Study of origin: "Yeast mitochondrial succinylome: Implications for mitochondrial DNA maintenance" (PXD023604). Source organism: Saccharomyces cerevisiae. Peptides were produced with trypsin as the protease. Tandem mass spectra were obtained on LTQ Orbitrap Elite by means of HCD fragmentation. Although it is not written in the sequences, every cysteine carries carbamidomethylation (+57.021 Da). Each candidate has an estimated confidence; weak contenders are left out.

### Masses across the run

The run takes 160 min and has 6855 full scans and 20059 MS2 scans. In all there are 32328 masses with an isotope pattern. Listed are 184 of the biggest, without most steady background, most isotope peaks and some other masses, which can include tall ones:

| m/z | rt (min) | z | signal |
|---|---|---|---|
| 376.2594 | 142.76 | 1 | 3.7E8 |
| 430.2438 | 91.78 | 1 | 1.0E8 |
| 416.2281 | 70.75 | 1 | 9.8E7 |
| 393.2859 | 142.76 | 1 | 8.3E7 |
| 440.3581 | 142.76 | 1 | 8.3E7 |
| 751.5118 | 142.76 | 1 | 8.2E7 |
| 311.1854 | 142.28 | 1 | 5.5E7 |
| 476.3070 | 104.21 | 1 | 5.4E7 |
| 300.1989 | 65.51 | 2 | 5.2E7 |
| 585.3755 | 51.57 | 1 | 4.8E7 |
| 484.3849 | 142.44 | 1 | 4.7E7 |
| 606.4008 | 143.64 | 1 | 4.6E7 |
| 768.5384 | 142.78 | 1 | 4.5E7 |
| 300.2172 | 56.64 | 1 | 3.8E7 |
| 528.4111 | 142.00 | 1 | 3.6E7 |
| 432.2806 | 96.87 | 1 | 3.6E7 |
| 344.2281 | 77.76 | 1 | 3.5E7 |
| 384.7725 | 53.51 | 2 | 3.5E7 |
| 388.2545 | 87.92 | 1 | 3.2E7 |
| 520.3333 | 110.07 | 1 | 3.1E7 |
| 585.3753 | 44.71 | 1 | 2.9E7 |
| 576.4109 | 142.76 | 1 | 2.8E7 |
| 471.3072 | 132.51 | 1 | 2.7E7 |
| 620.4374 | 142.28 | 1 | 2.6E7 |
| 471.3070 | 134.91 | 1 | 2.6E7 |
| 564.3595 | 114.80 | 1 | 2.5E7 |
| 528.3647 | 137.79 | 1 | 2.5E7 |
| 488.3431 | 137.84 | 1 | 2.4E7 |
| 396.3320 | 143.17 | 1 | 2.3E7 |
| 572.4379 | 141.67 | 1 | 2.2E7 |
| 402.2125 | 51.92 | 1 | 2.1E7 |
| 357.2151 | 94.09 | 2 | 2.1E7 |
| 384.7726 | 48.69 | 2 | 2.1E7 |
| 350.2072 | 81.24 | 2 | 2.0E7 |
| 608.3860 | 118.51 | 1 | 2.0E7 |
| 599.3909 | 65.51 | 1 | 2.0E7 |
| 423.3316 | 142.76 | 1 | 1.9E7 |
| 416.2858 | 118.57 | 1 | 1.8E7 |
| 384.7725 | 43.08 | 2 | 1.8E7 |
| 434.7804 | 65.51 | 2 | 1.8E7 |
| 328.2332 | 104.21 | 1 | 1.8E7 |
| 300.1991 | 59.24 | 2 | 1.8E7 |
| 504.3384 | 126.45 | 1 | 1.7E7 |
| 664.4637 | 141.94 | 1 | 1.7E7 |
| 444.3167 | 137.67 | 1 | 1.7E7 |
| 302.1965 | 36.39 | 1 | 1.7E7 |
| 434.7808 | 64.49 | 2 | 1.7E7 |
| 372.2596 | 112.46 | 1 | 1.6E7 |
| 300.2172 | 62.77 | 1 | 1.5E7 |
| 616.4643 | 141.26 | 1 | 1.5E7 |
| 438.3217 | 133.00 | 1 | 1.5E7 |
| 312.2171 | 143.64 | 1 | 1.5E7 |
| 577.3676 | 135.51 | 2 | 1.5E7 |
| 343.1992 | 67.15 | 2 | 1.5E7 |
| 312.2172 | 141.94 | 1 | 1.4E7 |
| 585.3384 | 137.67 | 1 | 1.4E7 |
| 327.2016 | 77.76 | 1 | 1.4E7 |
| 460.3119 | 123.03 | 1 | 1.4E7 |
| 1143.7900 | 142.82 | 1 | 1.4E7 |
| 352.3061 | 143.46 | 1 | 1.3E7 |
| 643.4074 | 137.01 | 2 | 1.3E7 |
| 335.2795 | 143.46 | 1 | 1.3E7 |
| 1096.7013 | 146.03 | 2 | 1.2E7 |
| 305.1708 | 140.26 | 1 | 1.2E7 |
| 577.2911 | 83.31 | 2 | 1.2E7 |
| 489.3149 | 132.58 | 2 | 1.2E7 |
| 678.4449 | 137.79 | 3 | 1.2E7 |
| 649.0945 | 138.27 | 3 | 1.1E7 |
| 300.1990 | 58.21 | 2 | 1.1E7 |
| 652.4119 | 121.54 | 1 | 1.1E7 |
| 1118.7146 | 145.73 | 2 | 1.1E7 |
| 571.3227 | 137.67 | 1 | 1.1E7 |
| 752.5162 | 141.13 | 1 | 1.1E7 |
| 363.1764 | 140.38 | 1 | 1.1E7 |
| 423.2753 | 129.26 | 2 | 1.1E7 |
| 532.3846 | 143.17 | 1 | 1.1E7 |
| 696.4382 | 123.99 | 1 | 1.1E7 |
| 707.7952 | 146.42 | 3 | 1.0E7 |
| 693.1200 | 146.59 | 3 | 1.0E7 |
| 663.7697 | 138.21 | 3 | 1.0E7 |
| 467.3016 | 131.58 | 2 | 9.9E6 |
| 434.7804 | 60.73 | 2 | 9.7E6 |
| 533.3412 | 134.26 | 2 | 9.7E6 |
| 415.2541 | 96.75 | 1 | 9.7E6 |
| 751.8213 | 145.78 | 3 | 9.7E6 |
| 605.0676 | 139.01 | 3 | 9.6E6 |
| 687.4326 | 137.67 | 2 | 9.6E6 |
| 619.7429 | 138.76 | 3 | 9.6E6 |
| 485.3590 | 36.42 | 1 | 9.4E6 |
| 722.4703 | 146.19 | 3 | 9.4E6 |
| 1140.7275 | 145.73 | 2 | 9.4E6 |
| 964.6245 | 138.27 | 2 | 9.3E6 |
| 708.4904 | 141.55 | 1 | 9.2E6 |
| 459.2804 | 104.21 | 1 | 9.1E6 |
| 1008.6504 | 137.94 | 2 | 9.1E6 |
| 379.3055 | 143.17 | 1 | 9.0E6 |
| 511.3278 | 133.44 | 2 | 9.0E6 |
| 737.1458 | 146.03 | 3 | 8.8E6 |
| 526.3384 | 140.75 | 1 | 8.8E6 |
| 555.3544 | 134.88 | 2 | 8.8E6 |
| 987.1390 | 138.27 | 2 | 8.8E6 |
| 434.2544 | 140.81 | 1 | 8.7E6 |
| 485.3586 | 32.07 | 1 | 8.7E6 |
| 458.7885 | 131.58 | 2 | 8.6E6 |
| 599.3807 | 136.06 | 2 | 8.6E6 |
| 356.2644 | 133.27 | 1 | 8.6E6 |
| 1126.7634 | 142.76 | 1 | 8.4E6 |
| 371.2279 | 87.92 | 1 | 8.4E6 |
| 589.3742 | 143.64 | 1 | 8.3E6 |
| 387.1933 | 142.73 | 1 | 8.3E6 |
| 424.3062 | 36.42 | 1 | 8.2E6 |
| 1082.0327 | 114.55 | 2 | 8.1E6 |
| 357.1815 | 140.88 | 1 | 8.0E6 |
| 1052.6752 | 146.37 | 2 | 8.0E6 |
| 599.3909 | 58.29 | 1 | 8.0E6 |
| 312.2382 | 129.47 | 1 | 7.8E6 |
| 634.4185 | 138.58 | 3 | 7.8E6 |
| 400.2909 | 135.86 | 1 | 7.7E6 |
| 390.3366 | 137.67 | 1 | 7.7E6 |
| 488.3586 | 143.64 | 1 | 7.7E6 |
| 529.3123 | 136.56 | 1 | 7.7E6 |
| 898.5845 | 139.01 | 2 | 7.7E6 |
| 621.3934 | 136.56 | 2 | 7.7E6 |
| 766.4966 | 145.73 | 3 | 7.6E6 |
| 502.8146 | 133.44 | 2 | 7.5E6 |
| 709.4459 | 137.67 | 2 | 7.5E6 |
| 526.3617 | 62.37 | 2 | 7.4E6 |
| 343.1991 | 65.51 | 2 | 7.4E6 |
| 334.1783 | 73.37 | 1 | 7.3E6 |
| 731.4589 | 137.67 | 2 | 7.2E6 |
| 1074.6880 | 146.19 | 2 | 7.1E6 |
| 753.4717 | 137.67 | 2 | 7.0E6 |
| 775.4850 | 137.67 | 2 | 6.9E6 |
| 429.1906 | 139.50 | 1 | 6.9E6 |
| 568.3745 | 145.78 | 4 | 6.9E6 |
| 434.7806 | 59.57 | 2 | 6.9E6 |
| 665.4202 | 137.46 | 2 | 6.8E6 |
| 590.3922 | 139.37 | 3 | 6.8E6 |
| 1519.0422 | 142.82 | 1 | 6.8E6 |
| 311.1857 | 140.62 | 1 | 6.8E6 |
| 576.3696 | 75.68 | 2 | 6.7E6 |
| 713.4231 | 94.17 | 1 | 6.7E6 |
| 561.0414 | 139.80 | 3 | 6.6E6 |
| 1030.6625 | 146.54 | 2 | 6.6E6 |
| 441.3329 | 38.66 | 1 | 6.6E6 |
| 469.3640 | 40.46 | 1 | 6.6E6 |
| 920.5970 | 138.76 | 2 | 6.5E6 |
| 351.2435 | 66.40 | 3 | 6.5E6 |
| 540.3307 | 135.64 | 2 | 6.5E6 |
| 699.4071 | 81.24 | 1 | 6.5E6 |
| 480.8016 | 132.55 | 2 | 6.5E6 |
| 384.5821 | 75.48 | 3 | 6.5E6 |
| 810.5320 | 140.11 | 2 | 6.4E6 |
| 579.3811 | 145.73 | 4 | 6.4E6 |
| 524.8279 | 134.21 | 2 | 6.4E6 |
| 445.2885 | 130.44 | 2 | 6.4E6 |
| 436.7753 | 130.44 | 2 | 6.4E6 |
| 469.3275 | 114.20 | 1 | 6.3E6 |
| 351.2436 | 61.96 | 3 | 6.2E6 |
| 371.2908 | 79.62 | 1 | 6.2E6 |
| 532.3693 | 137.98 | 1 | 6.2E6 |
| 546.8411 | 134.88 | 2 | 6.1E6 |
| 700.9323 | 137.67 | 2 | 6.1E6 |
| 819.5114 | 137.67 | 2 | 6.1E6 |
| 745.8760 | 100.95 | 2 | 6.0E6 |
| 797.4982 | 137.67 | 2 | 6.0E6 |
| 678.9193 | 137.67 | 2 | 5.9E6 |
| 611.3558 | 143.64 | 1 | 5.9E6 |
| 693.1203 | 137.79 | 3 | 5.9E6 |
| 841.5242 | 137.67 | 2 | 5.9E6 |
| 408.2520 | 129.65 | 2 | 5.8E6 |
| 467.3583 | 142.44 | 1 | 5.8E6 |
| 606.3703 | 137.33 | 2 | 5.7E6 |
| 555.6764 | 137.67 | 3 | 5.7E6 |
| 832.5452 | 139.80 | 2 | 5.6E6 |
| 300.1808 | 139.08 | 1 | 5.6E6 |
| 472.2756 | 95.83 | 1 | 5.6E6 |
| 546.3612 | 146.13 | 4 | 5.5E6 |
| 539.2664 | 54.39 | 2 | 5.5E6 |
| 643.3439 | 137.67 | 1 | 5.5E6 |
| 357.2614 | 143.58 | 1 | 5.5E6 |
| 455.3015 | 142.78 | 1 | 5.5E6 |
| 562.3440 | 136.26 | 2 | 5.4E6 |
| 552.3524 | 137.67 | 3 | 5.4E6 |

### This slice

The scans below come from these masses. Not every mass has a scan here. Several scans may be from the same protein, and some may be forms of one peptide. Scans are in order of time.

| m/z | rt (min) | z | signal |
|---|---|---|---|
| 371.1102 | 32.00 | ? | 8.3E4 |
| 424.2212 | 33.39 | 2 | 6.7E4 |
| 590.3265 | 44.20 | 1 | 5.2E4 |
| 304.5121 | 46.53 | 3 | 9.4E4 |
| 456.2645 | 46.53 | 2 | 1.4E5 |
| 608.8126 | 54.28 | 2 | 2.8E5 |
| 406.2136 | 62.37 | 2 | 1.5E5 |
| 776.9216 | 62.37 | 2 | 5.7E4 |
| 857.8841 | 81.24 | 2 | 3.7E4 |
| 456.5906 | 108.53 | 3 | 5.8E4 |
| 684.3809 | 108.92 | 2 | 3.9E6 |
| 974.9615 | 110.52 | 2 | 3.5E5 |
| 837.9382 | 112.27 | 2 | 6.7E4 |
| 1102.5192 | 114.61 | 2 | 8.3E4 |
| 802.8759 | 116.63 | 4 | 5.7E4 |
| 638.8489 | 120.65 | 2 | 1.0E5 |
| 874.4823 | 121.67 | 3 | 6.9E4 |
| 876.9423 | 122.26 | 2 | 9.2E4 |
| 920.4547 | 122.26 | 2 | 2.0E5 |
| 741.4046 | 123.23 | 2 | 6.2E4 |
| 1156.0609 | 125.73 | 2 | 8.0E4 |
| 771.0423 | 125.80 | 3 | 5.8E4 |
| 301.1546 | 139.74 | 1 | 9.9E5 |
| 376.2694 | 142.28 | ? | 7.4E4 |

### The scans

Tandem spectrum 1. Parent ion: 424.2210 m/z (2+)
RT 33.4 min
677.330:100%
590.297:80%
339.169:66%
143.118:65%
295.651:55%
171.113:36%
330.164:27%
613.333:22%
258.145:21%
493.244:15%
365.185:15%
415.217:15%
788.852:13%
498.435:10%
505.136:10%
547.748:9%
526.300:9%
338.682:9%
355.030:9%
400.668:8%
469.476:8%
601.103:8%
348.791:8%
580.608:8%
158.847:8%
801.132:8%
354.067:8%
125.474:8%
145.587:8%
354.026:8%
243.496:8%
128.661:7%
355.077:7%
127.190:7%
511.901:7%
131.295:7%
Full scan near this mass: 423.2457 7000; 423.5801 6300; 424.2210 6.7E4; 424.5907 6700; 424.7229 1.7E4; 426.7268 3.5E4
Fragment assignments: a2 143.118, b2 171.113, b3 258.145, y5²⁺ 295.651, y6-H2O²⁺ 330.164, y6²⁺ 339.169, y3 365.185, precursor-H2O²⁺ 415.217, y4 493.244, y5-CH4SO 526.300, y5 590.297, y6-CH4SO 613.333, y6 677.330
ID: GLSPQM(ox)AK
Assignment confidence: 98%

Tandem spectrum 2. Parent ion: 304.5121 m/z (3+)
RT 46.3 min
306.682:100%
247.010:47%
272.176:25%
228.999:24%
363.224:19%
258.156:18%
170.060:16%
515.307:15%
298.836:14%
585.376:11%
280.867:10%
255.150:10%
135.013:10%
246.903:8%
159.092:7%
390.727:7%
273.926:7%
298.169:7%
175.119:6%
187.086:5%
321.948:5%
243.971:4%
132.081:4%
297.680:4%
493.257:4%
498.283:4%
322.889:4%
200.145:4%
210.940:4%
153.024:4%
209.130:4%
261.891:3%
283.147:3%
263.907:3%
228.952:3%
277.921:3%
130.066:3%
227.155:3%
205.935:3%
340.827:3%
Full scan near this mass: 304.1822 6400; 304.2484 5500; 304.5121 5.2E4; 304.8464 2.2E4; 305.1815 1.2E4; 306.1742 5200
Fragment assignments: imm W 159.092, y1 175.119, y4²⁺ 258.156, a2 272.176, y5-H2O²⁺ 297.680, y5-NH3²⁺ 298.169, precursor-NH3³⁺ 298.836, y5²⁺ 306.682, y6²⁺ 363.224, y4-NH3 498.283, y4 515.307
ID: WIPPSRR
Assignment confidence: 99%

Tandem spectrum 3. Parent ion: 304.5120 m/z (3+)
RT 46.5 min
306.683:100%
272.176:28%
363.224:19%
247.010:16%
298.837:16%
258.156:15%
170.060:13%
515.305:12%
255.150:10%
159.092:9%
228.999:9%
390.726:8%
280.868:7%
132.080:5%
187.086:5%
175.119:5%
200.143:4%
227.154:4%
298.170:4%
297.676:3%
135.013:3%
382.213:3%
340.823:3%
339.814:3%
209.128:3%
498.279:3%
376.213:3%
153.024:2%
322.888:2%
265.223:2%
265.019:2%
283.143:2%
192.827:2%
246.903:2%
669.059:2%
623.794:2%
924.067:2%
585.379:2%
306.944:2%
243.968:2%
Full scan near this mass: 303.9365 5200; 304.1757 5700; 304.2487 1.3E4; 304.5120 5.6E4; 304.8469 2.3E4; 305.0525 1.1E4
Same precursor as scan 2 and at about the same time. Shared peaks include scan 2's y1, y4, y4²⁺, y5²⁺ and y6²⁺.
Fragment assignments: imm W 159.092, y1 175.119, y4²⁺ 258.156, a2 272.176, y5-H2O²⁺ 297.676, y5-NH3²⁺ 298.170, precursor-NH3³⁺ 298.837, y5²⁺ 306.683, y6²⁺ 363.224, y4-NH3 498.279, y4 515.305
ID: WIPPSRR
Assignment confidence: 99%

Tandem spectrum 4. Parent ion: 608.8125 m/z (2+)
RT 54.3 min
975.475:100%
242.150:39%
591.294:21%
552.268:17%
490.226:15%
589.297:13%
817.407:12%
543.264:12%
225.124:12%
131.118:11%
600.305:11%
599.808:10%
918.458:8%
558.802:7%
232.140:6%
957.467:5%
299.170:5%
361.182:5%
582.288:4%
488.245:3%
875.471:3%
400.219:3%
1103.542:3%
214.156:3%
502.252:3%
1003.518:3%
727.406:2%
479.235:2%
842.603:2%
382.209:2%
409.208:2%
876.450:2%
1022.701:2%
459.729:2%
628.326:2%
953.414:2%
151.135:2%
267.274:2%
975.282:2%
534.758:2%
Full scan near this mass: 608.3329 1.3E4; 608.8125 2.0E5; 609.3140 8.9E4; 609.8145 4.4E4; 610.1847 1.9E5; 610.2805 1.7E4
Fragment assignments: a2 214.156, b2-NH3 225.124, y2 232.140, b2 242.150, b3 299.170, y3 361.182, b4-H2O 382.209, b4 400.219, y6²⁺ 409.208, y7²⁺ 459.729, y8-H2O²⁺ 479.235, y8²⁺ 488.245, y4 490.226, y9-H2O²⁺ 543.264, y9²⁺ 552.268, y5 589.297, precursor-H2O²⁺ 599.808, precursor-NH3²⁺ 600.305, b5 628.326, b6 727.406, y6 817.407, y7 918.458, y8-H2O 957.467, y8 975.475, y9 1103.542
ID: LQGTK(succ)VEEGR
Assignment confidence: 99%

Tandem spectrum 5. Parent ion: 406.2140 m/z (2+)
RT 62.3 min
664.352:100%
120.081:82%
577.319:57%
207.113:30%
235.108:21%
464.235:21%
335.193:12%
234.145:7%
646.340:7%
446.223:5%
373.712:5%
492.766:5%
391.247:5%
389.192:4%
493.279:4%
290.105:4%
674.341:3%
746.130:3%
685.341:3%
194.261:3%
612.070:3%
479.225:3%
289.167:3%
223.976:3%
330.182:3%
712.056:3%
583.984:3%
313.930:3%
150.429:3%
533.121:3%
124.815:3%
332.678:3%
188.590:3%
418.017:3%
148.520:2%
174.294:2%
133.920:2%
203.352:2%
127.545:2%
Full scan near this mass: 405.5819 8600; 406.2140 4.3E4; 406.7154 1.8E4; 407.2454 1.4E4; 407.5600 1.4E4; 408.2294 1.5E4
Fragment assignments: imm F 120.081, a2 207.113, y2 234.145, b2 235.108, y5²⁺ 289.167, b3-H2O 330.182, y6²⁺ 332.678, y3 335.193, y4-H2O 446.223, y4 464.235, y5 577.319, y6-H2O 646.340, y6 664.352
ID: FSIETSK
Assignment confidence: 99%

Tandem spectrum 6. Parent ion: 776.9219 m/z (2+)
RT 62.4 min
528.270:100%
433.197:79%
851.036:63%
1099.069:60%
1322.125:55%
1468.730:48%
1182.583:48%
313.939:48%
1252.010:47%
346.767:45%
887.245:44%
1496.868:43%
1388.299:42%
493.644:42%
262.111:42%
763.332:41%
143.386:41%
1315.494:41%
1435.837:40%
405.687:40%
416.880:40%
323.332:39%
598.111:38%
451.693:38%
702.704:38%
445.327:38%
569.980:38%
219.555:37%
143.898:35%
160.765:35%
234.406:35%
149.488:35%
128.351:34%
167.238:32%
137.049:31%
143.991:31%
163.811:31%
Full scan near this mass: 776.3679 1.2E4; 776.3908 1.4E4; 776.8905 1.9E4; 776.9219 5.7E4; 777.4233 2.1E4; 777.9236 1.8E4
Fragment assignments: none made
ID: no reliable match

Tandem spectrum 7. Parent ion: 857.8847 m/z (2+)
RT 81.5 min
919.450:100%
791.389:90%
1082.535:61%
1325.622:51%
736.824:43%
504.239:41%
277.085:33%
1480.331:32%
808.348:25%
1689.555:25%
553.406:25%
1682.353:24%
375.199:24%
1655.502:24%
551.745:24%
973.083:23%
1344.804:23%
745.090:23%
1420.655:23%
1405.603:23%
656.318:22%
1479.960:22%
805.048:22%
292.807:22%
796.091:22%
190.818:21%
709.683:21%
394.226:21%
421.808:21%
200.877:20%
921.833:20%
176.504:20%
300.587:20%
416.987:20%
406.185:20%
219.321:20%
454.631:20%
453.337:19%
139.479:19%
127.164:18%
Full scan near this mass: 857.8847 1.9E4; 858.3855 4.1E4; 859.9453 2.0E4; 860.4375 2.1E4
Fragment assignments: y3 375.199, y4 504.239, y12²⁺ 736.824, y7 791.389, y8 919.450, y11 1325.622
ID: LEM(ox)ENYQSSIEAER
Assignment confidence: 65%

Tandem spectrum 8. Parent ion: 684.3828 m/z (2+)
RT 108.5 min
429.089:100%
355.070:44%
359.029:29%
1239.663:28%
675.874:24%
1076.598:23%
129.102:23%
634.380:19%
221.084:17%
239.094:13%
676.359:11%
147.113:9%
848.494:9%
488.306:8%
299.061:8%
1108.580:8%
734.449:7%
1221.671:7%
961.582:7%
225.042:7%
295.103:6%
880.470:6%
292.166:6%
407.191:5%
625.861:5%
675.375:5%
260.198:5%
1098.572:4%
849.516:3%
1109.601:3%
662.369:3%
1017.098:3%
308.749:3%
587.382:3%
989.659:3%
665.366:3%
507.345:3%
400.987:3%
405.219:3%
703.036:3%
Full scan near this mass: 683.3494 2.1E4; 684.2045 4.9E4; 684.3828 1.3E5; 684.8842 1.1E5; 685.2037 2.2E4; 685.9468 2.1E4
Fragment assignments: y1-H2O 129.102, y1 147.113, y2 260.198, b2 292.166, b3 407.191, y3 488.306, y4 587.382, precursor-H2O²⁺ 675.375, precursor-NH3²⁺ 675.874, y5 734.449, y6 848.494, b7 880.470, y7 961.582, y8 1076.598, b8 1108.580, b9 1221.671, y9 1239.663
ID: KYDLNFVK(succ)LK
Assignment confidence: 99%

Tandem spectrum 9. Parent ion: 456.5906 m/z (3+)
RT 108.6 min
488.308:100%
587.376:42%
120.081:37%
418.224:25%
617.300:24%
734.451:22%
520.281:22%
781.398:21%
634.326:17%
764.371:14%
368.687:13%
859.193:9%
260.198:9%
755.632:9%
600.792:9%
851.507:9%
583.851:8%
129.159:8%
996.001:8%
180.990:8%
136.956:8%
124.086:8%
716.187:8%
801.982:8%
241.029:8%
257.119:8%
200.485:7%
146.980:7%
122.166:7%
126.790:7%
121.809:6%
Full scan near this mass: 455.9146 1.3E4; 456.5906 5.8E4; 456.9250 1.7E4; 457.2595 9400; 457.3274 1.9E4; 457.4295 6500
The same neutral mass as scan 8, at another charge and at about the same time. Recurring here: that scan's y2, y3, y4 and y5.
Fragment assignments: imm F 120.081, y2 260.198, y3 488.308, b4 520.281, y4 587.376, b5-NH3 617.300, b5 634.326, y5 734.451, b6-NH3 764.371, b6 781.398
ID: KYDLNFVK(succ)LK
Assignment confidence: 90%
Also possible: KYDLNFVKLK(succ) (10%)

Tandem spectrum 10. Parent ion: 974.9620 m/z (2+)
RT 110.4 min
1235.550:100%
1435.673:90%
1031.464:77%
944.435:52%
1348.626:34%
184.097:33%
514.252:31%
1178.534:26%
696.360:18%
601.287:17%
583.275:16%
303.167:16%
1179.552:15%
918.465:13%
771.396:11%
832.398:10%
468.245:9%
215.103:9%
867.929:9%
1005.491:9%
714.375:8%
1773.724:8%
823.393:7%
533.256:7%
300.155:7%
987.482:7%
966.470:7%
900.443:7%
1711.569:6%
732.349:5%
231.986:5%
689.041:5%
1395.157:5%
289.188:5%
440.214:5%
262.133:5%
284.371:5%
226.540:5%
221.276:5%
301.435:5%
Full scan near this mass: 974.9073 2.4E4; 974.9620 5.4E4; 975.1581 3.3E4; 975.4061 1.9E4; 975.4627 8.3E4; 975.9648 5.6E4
Fragment assignments: b2 215.103, y3 289.188, internal AK(succ) 300.155, b4 514.252, y5 533.256, b5-H2O 583.275, b5 601.287, b6-H2O 696.360, b6 714.375, y7 732.349, b7 771.396, y15-H2O²⁺ 823.393, y15²⁺ 832.398, y16²⁺ 867.929, b8-H2O 900.443, b8 918.465, y9 944.435, b9-H2O 987.482, b9 1005.491, y10 1031.464, y11 1178.534, y12 1235.550, y13 1348.626, y14 1435.673
ID: DVAK(succ)SLGFSPDAQDEAAK
Assignment confidence: 99%

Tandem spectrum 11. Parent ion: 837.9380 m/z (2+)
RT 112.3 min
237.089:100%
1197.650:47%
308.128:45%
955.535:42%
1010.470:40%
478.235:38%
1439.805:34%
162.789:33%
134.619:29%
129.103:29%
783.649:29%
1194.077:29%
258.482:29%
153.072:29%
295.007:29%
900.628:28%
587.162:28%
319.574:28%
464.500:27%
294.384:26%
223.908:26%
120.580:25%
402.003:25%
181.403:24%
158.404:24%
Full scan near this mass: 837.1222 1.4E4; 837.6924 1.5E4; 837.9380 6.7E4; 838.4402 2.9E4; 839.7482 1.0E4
Fragment assignments: y2 237.089, y3 308.128, y5 478.235, b9 955.535, b12 1197.650
ID: LKGNIGCLVNGAGLAM(ox)A
Assignment confidence: 85%

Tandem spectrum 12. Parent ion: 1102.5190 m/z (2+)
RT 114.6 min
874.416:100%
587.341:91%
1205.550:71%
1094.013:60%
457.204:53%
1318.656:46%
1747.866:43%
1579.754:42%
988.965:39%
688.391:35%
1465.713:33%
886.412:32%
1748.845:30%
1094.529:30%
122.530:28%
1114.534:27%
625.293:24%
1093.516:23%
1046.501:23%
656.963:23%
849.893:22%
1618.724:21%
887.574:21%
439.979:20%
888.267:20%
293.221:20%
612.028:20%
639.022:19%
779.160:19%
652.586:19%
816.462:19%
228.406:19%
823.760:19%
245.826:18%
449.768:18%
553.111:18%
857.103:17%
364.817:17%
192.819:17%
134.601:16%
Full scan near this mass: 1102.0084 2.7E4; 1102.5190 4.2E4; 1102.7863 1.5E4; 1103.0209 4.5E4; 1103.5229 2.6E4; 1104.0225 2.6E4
Fragment assignments: b5 457.204, y5 587.341, b7 625.293, y6 688.391, y8 816.462, y17²⁺ 874.416, b9 886.412, y20²⁺ 988.965, precursor-H2O²⁺ 1093.516, precursor-NH3²⁺ 1094.013, b11 1114.534, y12 1205.550, y13 1318.656, y14 1465.713, y15 1579.754, y17 1747.866
ID: LNGGDPANFLDCGGGATPETIK
Assignment confidence: 90%

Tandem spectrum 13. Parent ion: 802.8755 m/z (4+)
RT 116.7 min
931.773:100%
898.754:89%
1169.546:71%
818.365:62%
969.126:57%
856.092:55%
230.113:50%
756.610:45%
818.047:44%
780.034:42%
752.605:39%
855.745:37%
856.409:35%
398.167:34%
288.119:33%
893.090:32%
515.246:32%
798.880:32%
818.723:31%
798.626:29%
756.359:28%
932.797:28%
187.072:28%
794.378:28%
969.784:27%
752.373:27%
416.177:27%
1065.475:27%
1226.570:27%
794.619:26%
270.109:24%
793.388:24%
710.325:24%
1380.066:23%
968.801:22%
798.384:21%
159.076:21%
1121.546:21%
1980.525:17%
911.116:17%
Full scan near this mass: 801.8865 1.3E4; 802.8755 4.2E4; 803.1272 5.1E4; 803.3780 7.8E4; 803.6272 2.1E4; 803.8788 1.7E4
Fragment assignments: a2 159.076, b2 187.072, internal TQ 230.113, b3-H2O 270.109, b3 288.119, b4-H2O 398.167, b4 416.177, b5 515.246, y25⁴⁺ 756.359, y25⁴⁺+i 756.610, y19³⁺ 780.034, precursor-H2O⁴⁺ 798.384, precursor-NH3⁴⁺ 798.626, precursor-NH3⁴⁺+i 798.880, y20³⁺ 818.047, y21³⁺ 855.745, y22³⁺ 898.754, y23³⁺ 931.773, y8-NH3 1065.475, y19²⁺ 1169.546, y20²⁺ 1226.570
ID: DATQVEINPLSEIEHDPTHK(succ)IM(ox)CTDAK
Assignment confidence: 65%
Also possible: DATQVEINPLSEIEHDPTHKIM(ox)CTDAK(succ) (25%)

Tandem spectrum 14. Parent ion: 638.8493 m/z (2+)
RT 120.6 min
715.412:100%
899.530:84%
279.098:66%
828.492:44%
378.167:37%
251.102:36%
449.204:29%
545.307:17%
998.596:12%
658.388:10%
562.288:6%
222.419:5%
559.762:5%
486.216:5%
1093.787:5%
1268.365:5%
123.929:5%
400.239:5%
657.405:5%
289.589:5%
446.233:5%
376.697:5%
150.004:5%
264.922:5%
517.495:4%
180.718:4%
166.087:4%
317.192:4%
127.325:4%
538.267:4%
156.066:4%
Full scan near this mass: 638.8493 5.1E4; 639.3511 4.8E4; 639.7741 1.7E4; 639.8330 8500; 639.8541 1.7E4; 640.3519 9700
Fragment assignments: a2 251.102, b2 279.098, y3 317.192, b3 378.167, y4 446.233, b4 449.204, y5 545.307, b5 562.288, y6 658.388, y7 715.412, y8 828.492, y9 899.530, y10 998.596
ID: DYVALGLVEAAR
Assignment confidence: 99%

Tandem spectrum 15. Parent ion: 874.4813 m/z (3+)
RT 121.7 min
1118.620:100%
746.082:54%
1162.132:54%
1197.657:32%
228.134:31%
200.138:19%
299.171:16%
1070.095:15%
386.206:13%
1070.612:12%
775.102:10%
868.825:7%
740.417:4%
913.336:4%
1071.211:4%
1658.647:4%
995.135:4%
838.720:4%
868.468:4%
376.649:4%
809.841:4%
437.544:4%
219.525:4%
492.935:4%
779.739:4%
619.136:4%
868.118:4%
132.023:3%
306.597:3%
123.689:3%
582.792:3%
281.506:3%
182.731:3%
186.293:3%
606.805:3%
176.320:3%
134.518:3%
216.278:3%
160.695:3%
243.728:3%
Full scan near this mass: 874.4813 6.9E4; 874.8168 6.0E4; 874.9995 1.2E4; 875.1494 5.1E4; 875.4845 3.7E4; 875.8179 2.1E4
Fragment assignments: a2 200.138, b2 228.134, b3 299.171, b4 386.206, y18²⁺ 1070.095, y19²⁺ 1118.620, y20²⁺ 1162.132, y21²⁺ 1197.657
ID: NLASPPNNPIYGLELKSTIPVK(succ)R
Assignment confidence: 30%
Also possible: NLASPPNNPIYGLELK(succ)STIPVKR (30%)

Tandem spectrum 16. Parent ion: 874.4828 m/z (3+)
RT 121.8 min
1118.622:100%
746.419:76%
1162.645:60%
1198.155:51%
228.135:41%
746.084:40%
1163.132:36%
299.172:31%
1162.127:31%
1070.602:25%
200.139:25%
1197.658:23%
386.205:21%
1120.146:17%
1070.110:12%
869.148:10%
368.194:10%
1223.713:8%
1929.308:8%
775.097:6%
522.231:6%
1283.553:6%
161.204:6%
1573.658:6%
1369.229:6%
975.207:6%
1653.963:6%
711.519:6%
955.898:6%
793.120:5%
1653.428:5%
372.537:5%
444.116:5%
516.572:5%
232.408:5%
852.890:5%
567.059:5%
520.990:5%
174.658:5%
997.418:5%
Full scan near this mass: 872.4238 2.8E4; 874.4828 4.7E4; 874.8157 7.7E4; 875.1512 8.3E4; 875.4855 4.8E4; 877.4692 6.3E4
Fragment assignments: a2 200.139, b2 228.135, b3 299.172, b4-H2O 368.194, b4 386.205, y20³⁺ 775.097, y19²⁺ 1118.622, y21²⁺ 1197.658, y21²⁺+i 1198.155
ID: NLASPPNNPIYGLELKSTIPVK(succ)R
Assignment confidence: 40%
Also possible: NLASPPNNPIYGLELK(succ)STIPVKR (20%)

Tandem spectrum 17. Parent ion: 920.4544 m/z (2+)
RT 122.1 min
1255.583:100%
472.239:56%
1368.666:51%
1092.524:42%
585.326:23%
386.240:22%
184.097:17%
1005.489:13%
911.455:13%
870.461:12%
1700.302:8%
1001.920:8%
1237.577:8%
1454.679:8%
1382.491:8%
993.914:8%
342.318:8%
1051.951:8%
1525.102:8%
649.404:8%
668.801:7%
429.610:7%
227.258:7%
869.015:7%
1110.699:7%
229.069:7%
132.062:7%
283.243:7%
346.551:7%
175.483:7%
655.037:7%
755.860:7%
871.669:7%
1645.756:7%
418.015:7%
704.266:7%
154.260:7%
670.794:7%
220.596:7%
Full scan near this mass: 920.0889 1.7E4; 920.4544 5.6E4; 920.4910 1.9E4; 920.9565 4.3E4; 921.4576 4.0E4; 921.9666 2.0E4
Fragment assignments: y4 386.240, b4 472.239, b5 585.326, precursor-H2O²⁺ 911.455, y9 1005.489, y10 1092.524, y11-H2O 1237.577, y11 1255.583, y12 1368.666, b12 1454.679
ID: SGVK(succ)IYSFDELDPAAK
Assignment confidence: 90%

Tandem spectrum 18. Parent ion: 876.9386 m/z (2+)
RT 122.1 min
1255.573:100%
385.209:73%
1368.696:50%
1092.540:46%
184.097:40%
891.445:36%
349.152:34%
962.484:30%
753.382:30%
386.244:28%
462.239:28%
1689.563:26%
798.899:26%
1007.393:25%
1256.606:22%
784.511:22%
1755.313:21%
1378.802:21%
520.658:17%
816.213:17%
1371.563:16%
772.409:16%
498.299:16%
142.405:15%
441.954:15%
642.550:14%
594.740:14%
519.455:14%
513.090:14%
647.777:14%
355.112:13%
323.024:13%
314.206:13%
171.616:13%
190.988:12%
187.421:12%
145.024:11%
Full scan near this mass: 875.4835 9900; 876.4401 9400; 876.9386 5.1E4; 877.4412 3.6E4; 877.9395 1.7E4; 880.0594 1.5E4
Fragment assignments: b3 385.209, y4 386.244, b4 498.299, y13²⁺ 798.899, y10 1092.540, y11 1255.573, y12 1368.696
ID: GVK(succ)IYSFDELDPAAK
Assignment confidence: 40%

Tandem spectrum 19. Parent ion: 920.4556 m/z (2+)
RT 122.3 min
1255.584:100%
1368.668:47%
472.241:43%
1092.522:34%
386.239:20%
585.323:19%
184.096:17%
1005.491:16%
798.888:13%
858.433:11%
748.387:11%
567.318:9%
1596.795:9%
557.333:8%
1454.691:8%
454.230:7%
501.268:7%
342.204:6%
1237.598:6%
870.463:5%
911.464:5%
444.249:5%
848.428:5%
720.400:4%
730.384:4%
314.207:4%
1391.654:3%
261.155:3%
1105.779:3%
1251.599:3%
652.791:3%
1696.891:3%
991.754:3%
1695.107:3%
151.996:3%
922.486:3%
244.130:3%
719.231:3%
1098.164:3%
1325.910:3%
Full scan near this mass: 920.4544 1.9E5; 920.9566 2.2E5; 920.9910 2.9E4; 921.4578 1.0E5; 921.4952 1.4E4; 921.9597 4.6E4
The same precursor as scan 17 and at about the same time. Shared peaks include scan 17's b4, b5, b12, y4, y9, y10, y11 and y12.
Fragment assignments: b3 244.130, internal K(succ)I-CO 314.207, internal K(succ)I 342.204, y4 386.239, a4 444.249, b4-H2O 454.230, b4 472.241, y5 501.268, a5 557.333, b5-H2O 567.318, b5 585.323, b6-H2O 730.384, b6 748.387, y13²⁺ 798.888, y14²⁺ 848.428, y8 858.433, y9 1005.491, y10 1092.522, y11 1255.584, y12 1368.668, b12 1454.691, y13 1596.795
ID: SGVK(succ)IYSFDELDPAAK
Assignment confidence: 99%

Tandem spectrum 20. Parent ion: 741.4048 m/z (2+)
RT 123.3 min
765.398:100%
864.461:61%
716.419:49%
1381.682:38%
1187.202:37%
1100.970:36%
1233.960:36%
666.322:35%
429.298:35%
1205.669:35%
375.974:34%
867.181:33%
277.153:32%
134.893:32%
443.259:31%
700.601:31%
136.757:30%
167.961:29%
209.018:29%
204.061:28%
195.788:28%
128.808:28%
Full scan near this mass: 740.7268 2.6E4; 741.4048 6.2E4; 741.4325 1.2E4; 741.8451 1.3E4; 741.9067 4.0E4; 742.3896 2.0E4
Fragment assignments: b2 277.153, y6 666.322, y7 765.398, y8 864.461, y10 1205.669
ID: YLLK(succ)VVGFETGR
Assignment confidence: 90%

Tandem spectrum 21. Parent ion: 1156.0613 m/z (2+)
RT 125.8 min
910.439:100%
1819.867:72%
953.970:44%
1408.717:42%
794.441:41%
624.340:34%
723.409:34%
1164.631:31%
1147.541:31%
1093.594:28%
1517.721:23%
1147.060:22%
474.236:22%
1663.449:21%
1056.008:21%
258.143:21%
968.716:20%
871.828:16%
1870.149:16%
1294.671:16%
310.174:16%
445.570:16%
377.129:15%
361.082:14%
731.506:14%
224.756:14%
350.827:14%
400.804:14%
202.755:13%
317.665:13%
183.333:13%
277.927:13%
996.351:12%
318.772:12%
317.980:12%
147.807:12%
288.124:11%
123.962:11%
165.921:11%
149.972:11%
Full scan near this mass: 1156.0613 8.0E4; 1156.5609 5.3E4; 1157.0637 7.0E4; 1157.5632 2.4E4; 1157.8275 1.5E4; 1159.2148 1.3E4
Fragment assignments: b3 258.143, y2 310.174, b5-H2O 474.236, y5 624.340, y6 723.409, y7 794.441, y16²⁺ 910.439, y17²⁺ 953.970, y19²⁺ 1056.008, y9 1093.594, precursor-H2O²⁺ 1147.060, precursor-NH3²⁺ 1147.541, y10 1164.631, y12 1408.717, y16 1819.867
ID: SLGFSPDAQDEAAK(succ)AVSNLYK
Assignment confidence: 99%

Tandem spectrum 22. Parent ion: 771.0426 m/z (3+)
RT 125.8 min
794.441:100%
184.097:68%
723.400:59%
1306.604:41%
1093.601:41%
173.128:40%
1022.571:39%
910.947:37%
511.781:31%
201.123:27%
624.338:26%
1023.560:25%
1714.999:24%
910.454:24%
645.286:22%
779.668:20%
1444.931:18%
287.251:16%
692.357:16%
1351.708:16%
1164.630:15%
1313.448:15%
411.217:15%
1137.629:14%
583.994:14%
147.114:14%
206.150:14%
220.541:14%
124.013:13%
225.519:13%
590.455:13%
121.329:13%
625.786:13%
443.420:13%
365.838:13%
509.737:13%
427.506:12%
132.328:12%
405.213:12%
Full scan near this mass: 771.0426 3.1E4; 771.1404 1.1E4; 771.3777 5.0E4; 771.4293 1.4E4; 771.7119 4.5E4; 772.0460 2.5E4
The same neutral mass as scan 21, in a different charge state and at about the same time. Recurring here: scan 21's y5, y6, y7, y9, y10 and y16²⁺.
Fragment assignments: y1 147.114, a2 173.128, b2 201.123, b4 405.213, y8²⁺ 511.781, y5 624.338, y6 723.400, y7 794.441, y16²⁺ 910.454, y8 1022.571, y9 1093.601, y10 1164.630
ID: SLGFSPDAQDEAAK(succ)AVSNLYK
Assignment confidence: 99%

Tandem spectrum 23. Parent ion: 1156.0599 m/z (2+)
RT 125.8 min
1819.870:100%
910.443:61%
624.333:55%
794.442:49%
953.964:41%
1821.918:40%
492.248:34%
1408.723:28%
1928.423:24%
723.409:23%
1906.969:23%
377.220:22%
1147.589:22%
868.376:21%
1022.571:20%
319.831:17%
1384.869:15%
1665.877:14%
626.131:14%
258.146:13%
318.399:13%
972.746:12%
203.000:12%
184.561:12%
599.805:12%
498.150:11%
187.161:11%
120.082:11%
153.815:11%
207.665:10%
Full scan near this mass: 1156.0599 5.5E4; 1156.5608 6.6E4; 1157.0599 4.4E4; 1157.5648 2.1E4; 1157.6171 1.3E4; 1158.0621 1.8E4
The same neutral mass as scan 22, at another charge and at about the same time. Shared peaks include scan 22's y5, y6, y7, y8 and y16²⁺.
Fragment assignments: imm F 120.082, b3 258.146, b5 492.248, y5 624.333, y6 723.409, y7 794.442, y16²⁺ 910.443, y17²⁺ 953.964, y8 1022.571, y10-NH3 1147.589, y12 1408.723, y16 1819.870
ID: SLGFSPDAQDEAAK(succ)AVSNLYK
Assignment confidence: 90%

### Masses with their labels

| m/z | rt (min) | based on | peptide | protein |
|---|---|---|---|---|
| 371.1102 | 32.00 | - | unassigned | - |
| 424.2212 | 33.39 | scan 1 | GLSPQM(ox)AK | LSC2 |
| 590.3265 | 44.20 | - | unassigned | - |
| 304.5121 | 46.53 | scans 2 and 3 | WIPPSRR | HXT5 |
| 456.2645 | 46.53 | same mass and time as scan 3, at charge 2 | WIPPSRR | HXT5 |
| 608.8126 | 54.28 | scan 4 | LQGTK(succ)VEEGR | LSC2 |
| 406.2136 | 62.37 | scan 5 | FSIETSK | LSC2 |
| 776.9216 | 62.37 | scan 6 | unassigned | - |
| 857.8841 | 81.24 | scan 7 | LEM(ox)ENYQSSIEAER (uncertain) | HXT5, if the peptide is right |
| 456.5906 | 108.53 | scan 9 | KYDLNFVK(succ)LK (site uncertain) | LSC2 |
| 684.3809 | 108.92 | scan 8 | KYDLNFVK(succ)LK | LSC2 |
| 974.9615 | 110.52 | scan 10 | DVAK(succ)SLGFSPDAQDEAAK | LSC2 |
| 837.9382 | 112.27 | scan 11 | LKGNIGCLVNGAGLAM(ox)A | LSC2 |
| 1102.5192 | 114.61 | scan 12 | LNGGDPANFLDCGGGATPETIK | LSC2 |
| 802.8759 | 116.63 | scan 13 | DATQVEINPLSEIEHDPTHK(succ)IM(ox)CTDAK (site uncertain) | LSC2 |
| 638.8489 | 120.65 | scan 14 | DYVALGLVEAAR | LSC2 |
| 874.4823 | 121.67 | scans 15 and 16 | NLASPPNNPIYGLELKSTIPVK(succ)R (only a guess) | YME2, if the peptide is right |
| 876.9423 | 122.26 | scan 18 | GVK(succ)IYSFDELDPAAK (only a guess) | LSC2, if the peptide is right |
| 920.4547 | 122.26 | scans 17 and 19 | SGVK(succ)IYSFDELDPAAK | LSC2 |
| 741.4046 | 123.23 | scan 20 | YLLK(succ)VVGFETGR | YME2 |
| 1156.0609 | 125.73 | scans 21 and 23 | SLGFSPDAQDEAAK(succ)AVSNLYK | LSC2 |
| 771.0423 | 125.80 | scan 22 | SLGFSPDAQDEAAK(succ)AVSNLYK | LSC2 |
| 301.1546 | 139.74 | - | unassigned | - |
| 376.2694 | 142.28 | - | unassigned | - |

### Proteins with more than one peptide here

- Scans 1, 4, 5, 8, 9, 10, 11, 12, 13, 14, 17, 19, 21, 22 and 23: 11 peptides of Succinate--CoA ligase [ADP-forming] subunit beta, mitochondrial (LSC2, P53312). These scans cover residues 184-223, 229-255, 287-311, 318-339, 366-377, 389-398 and 404-419 of its 427 residues. Scan 18 may belong here too.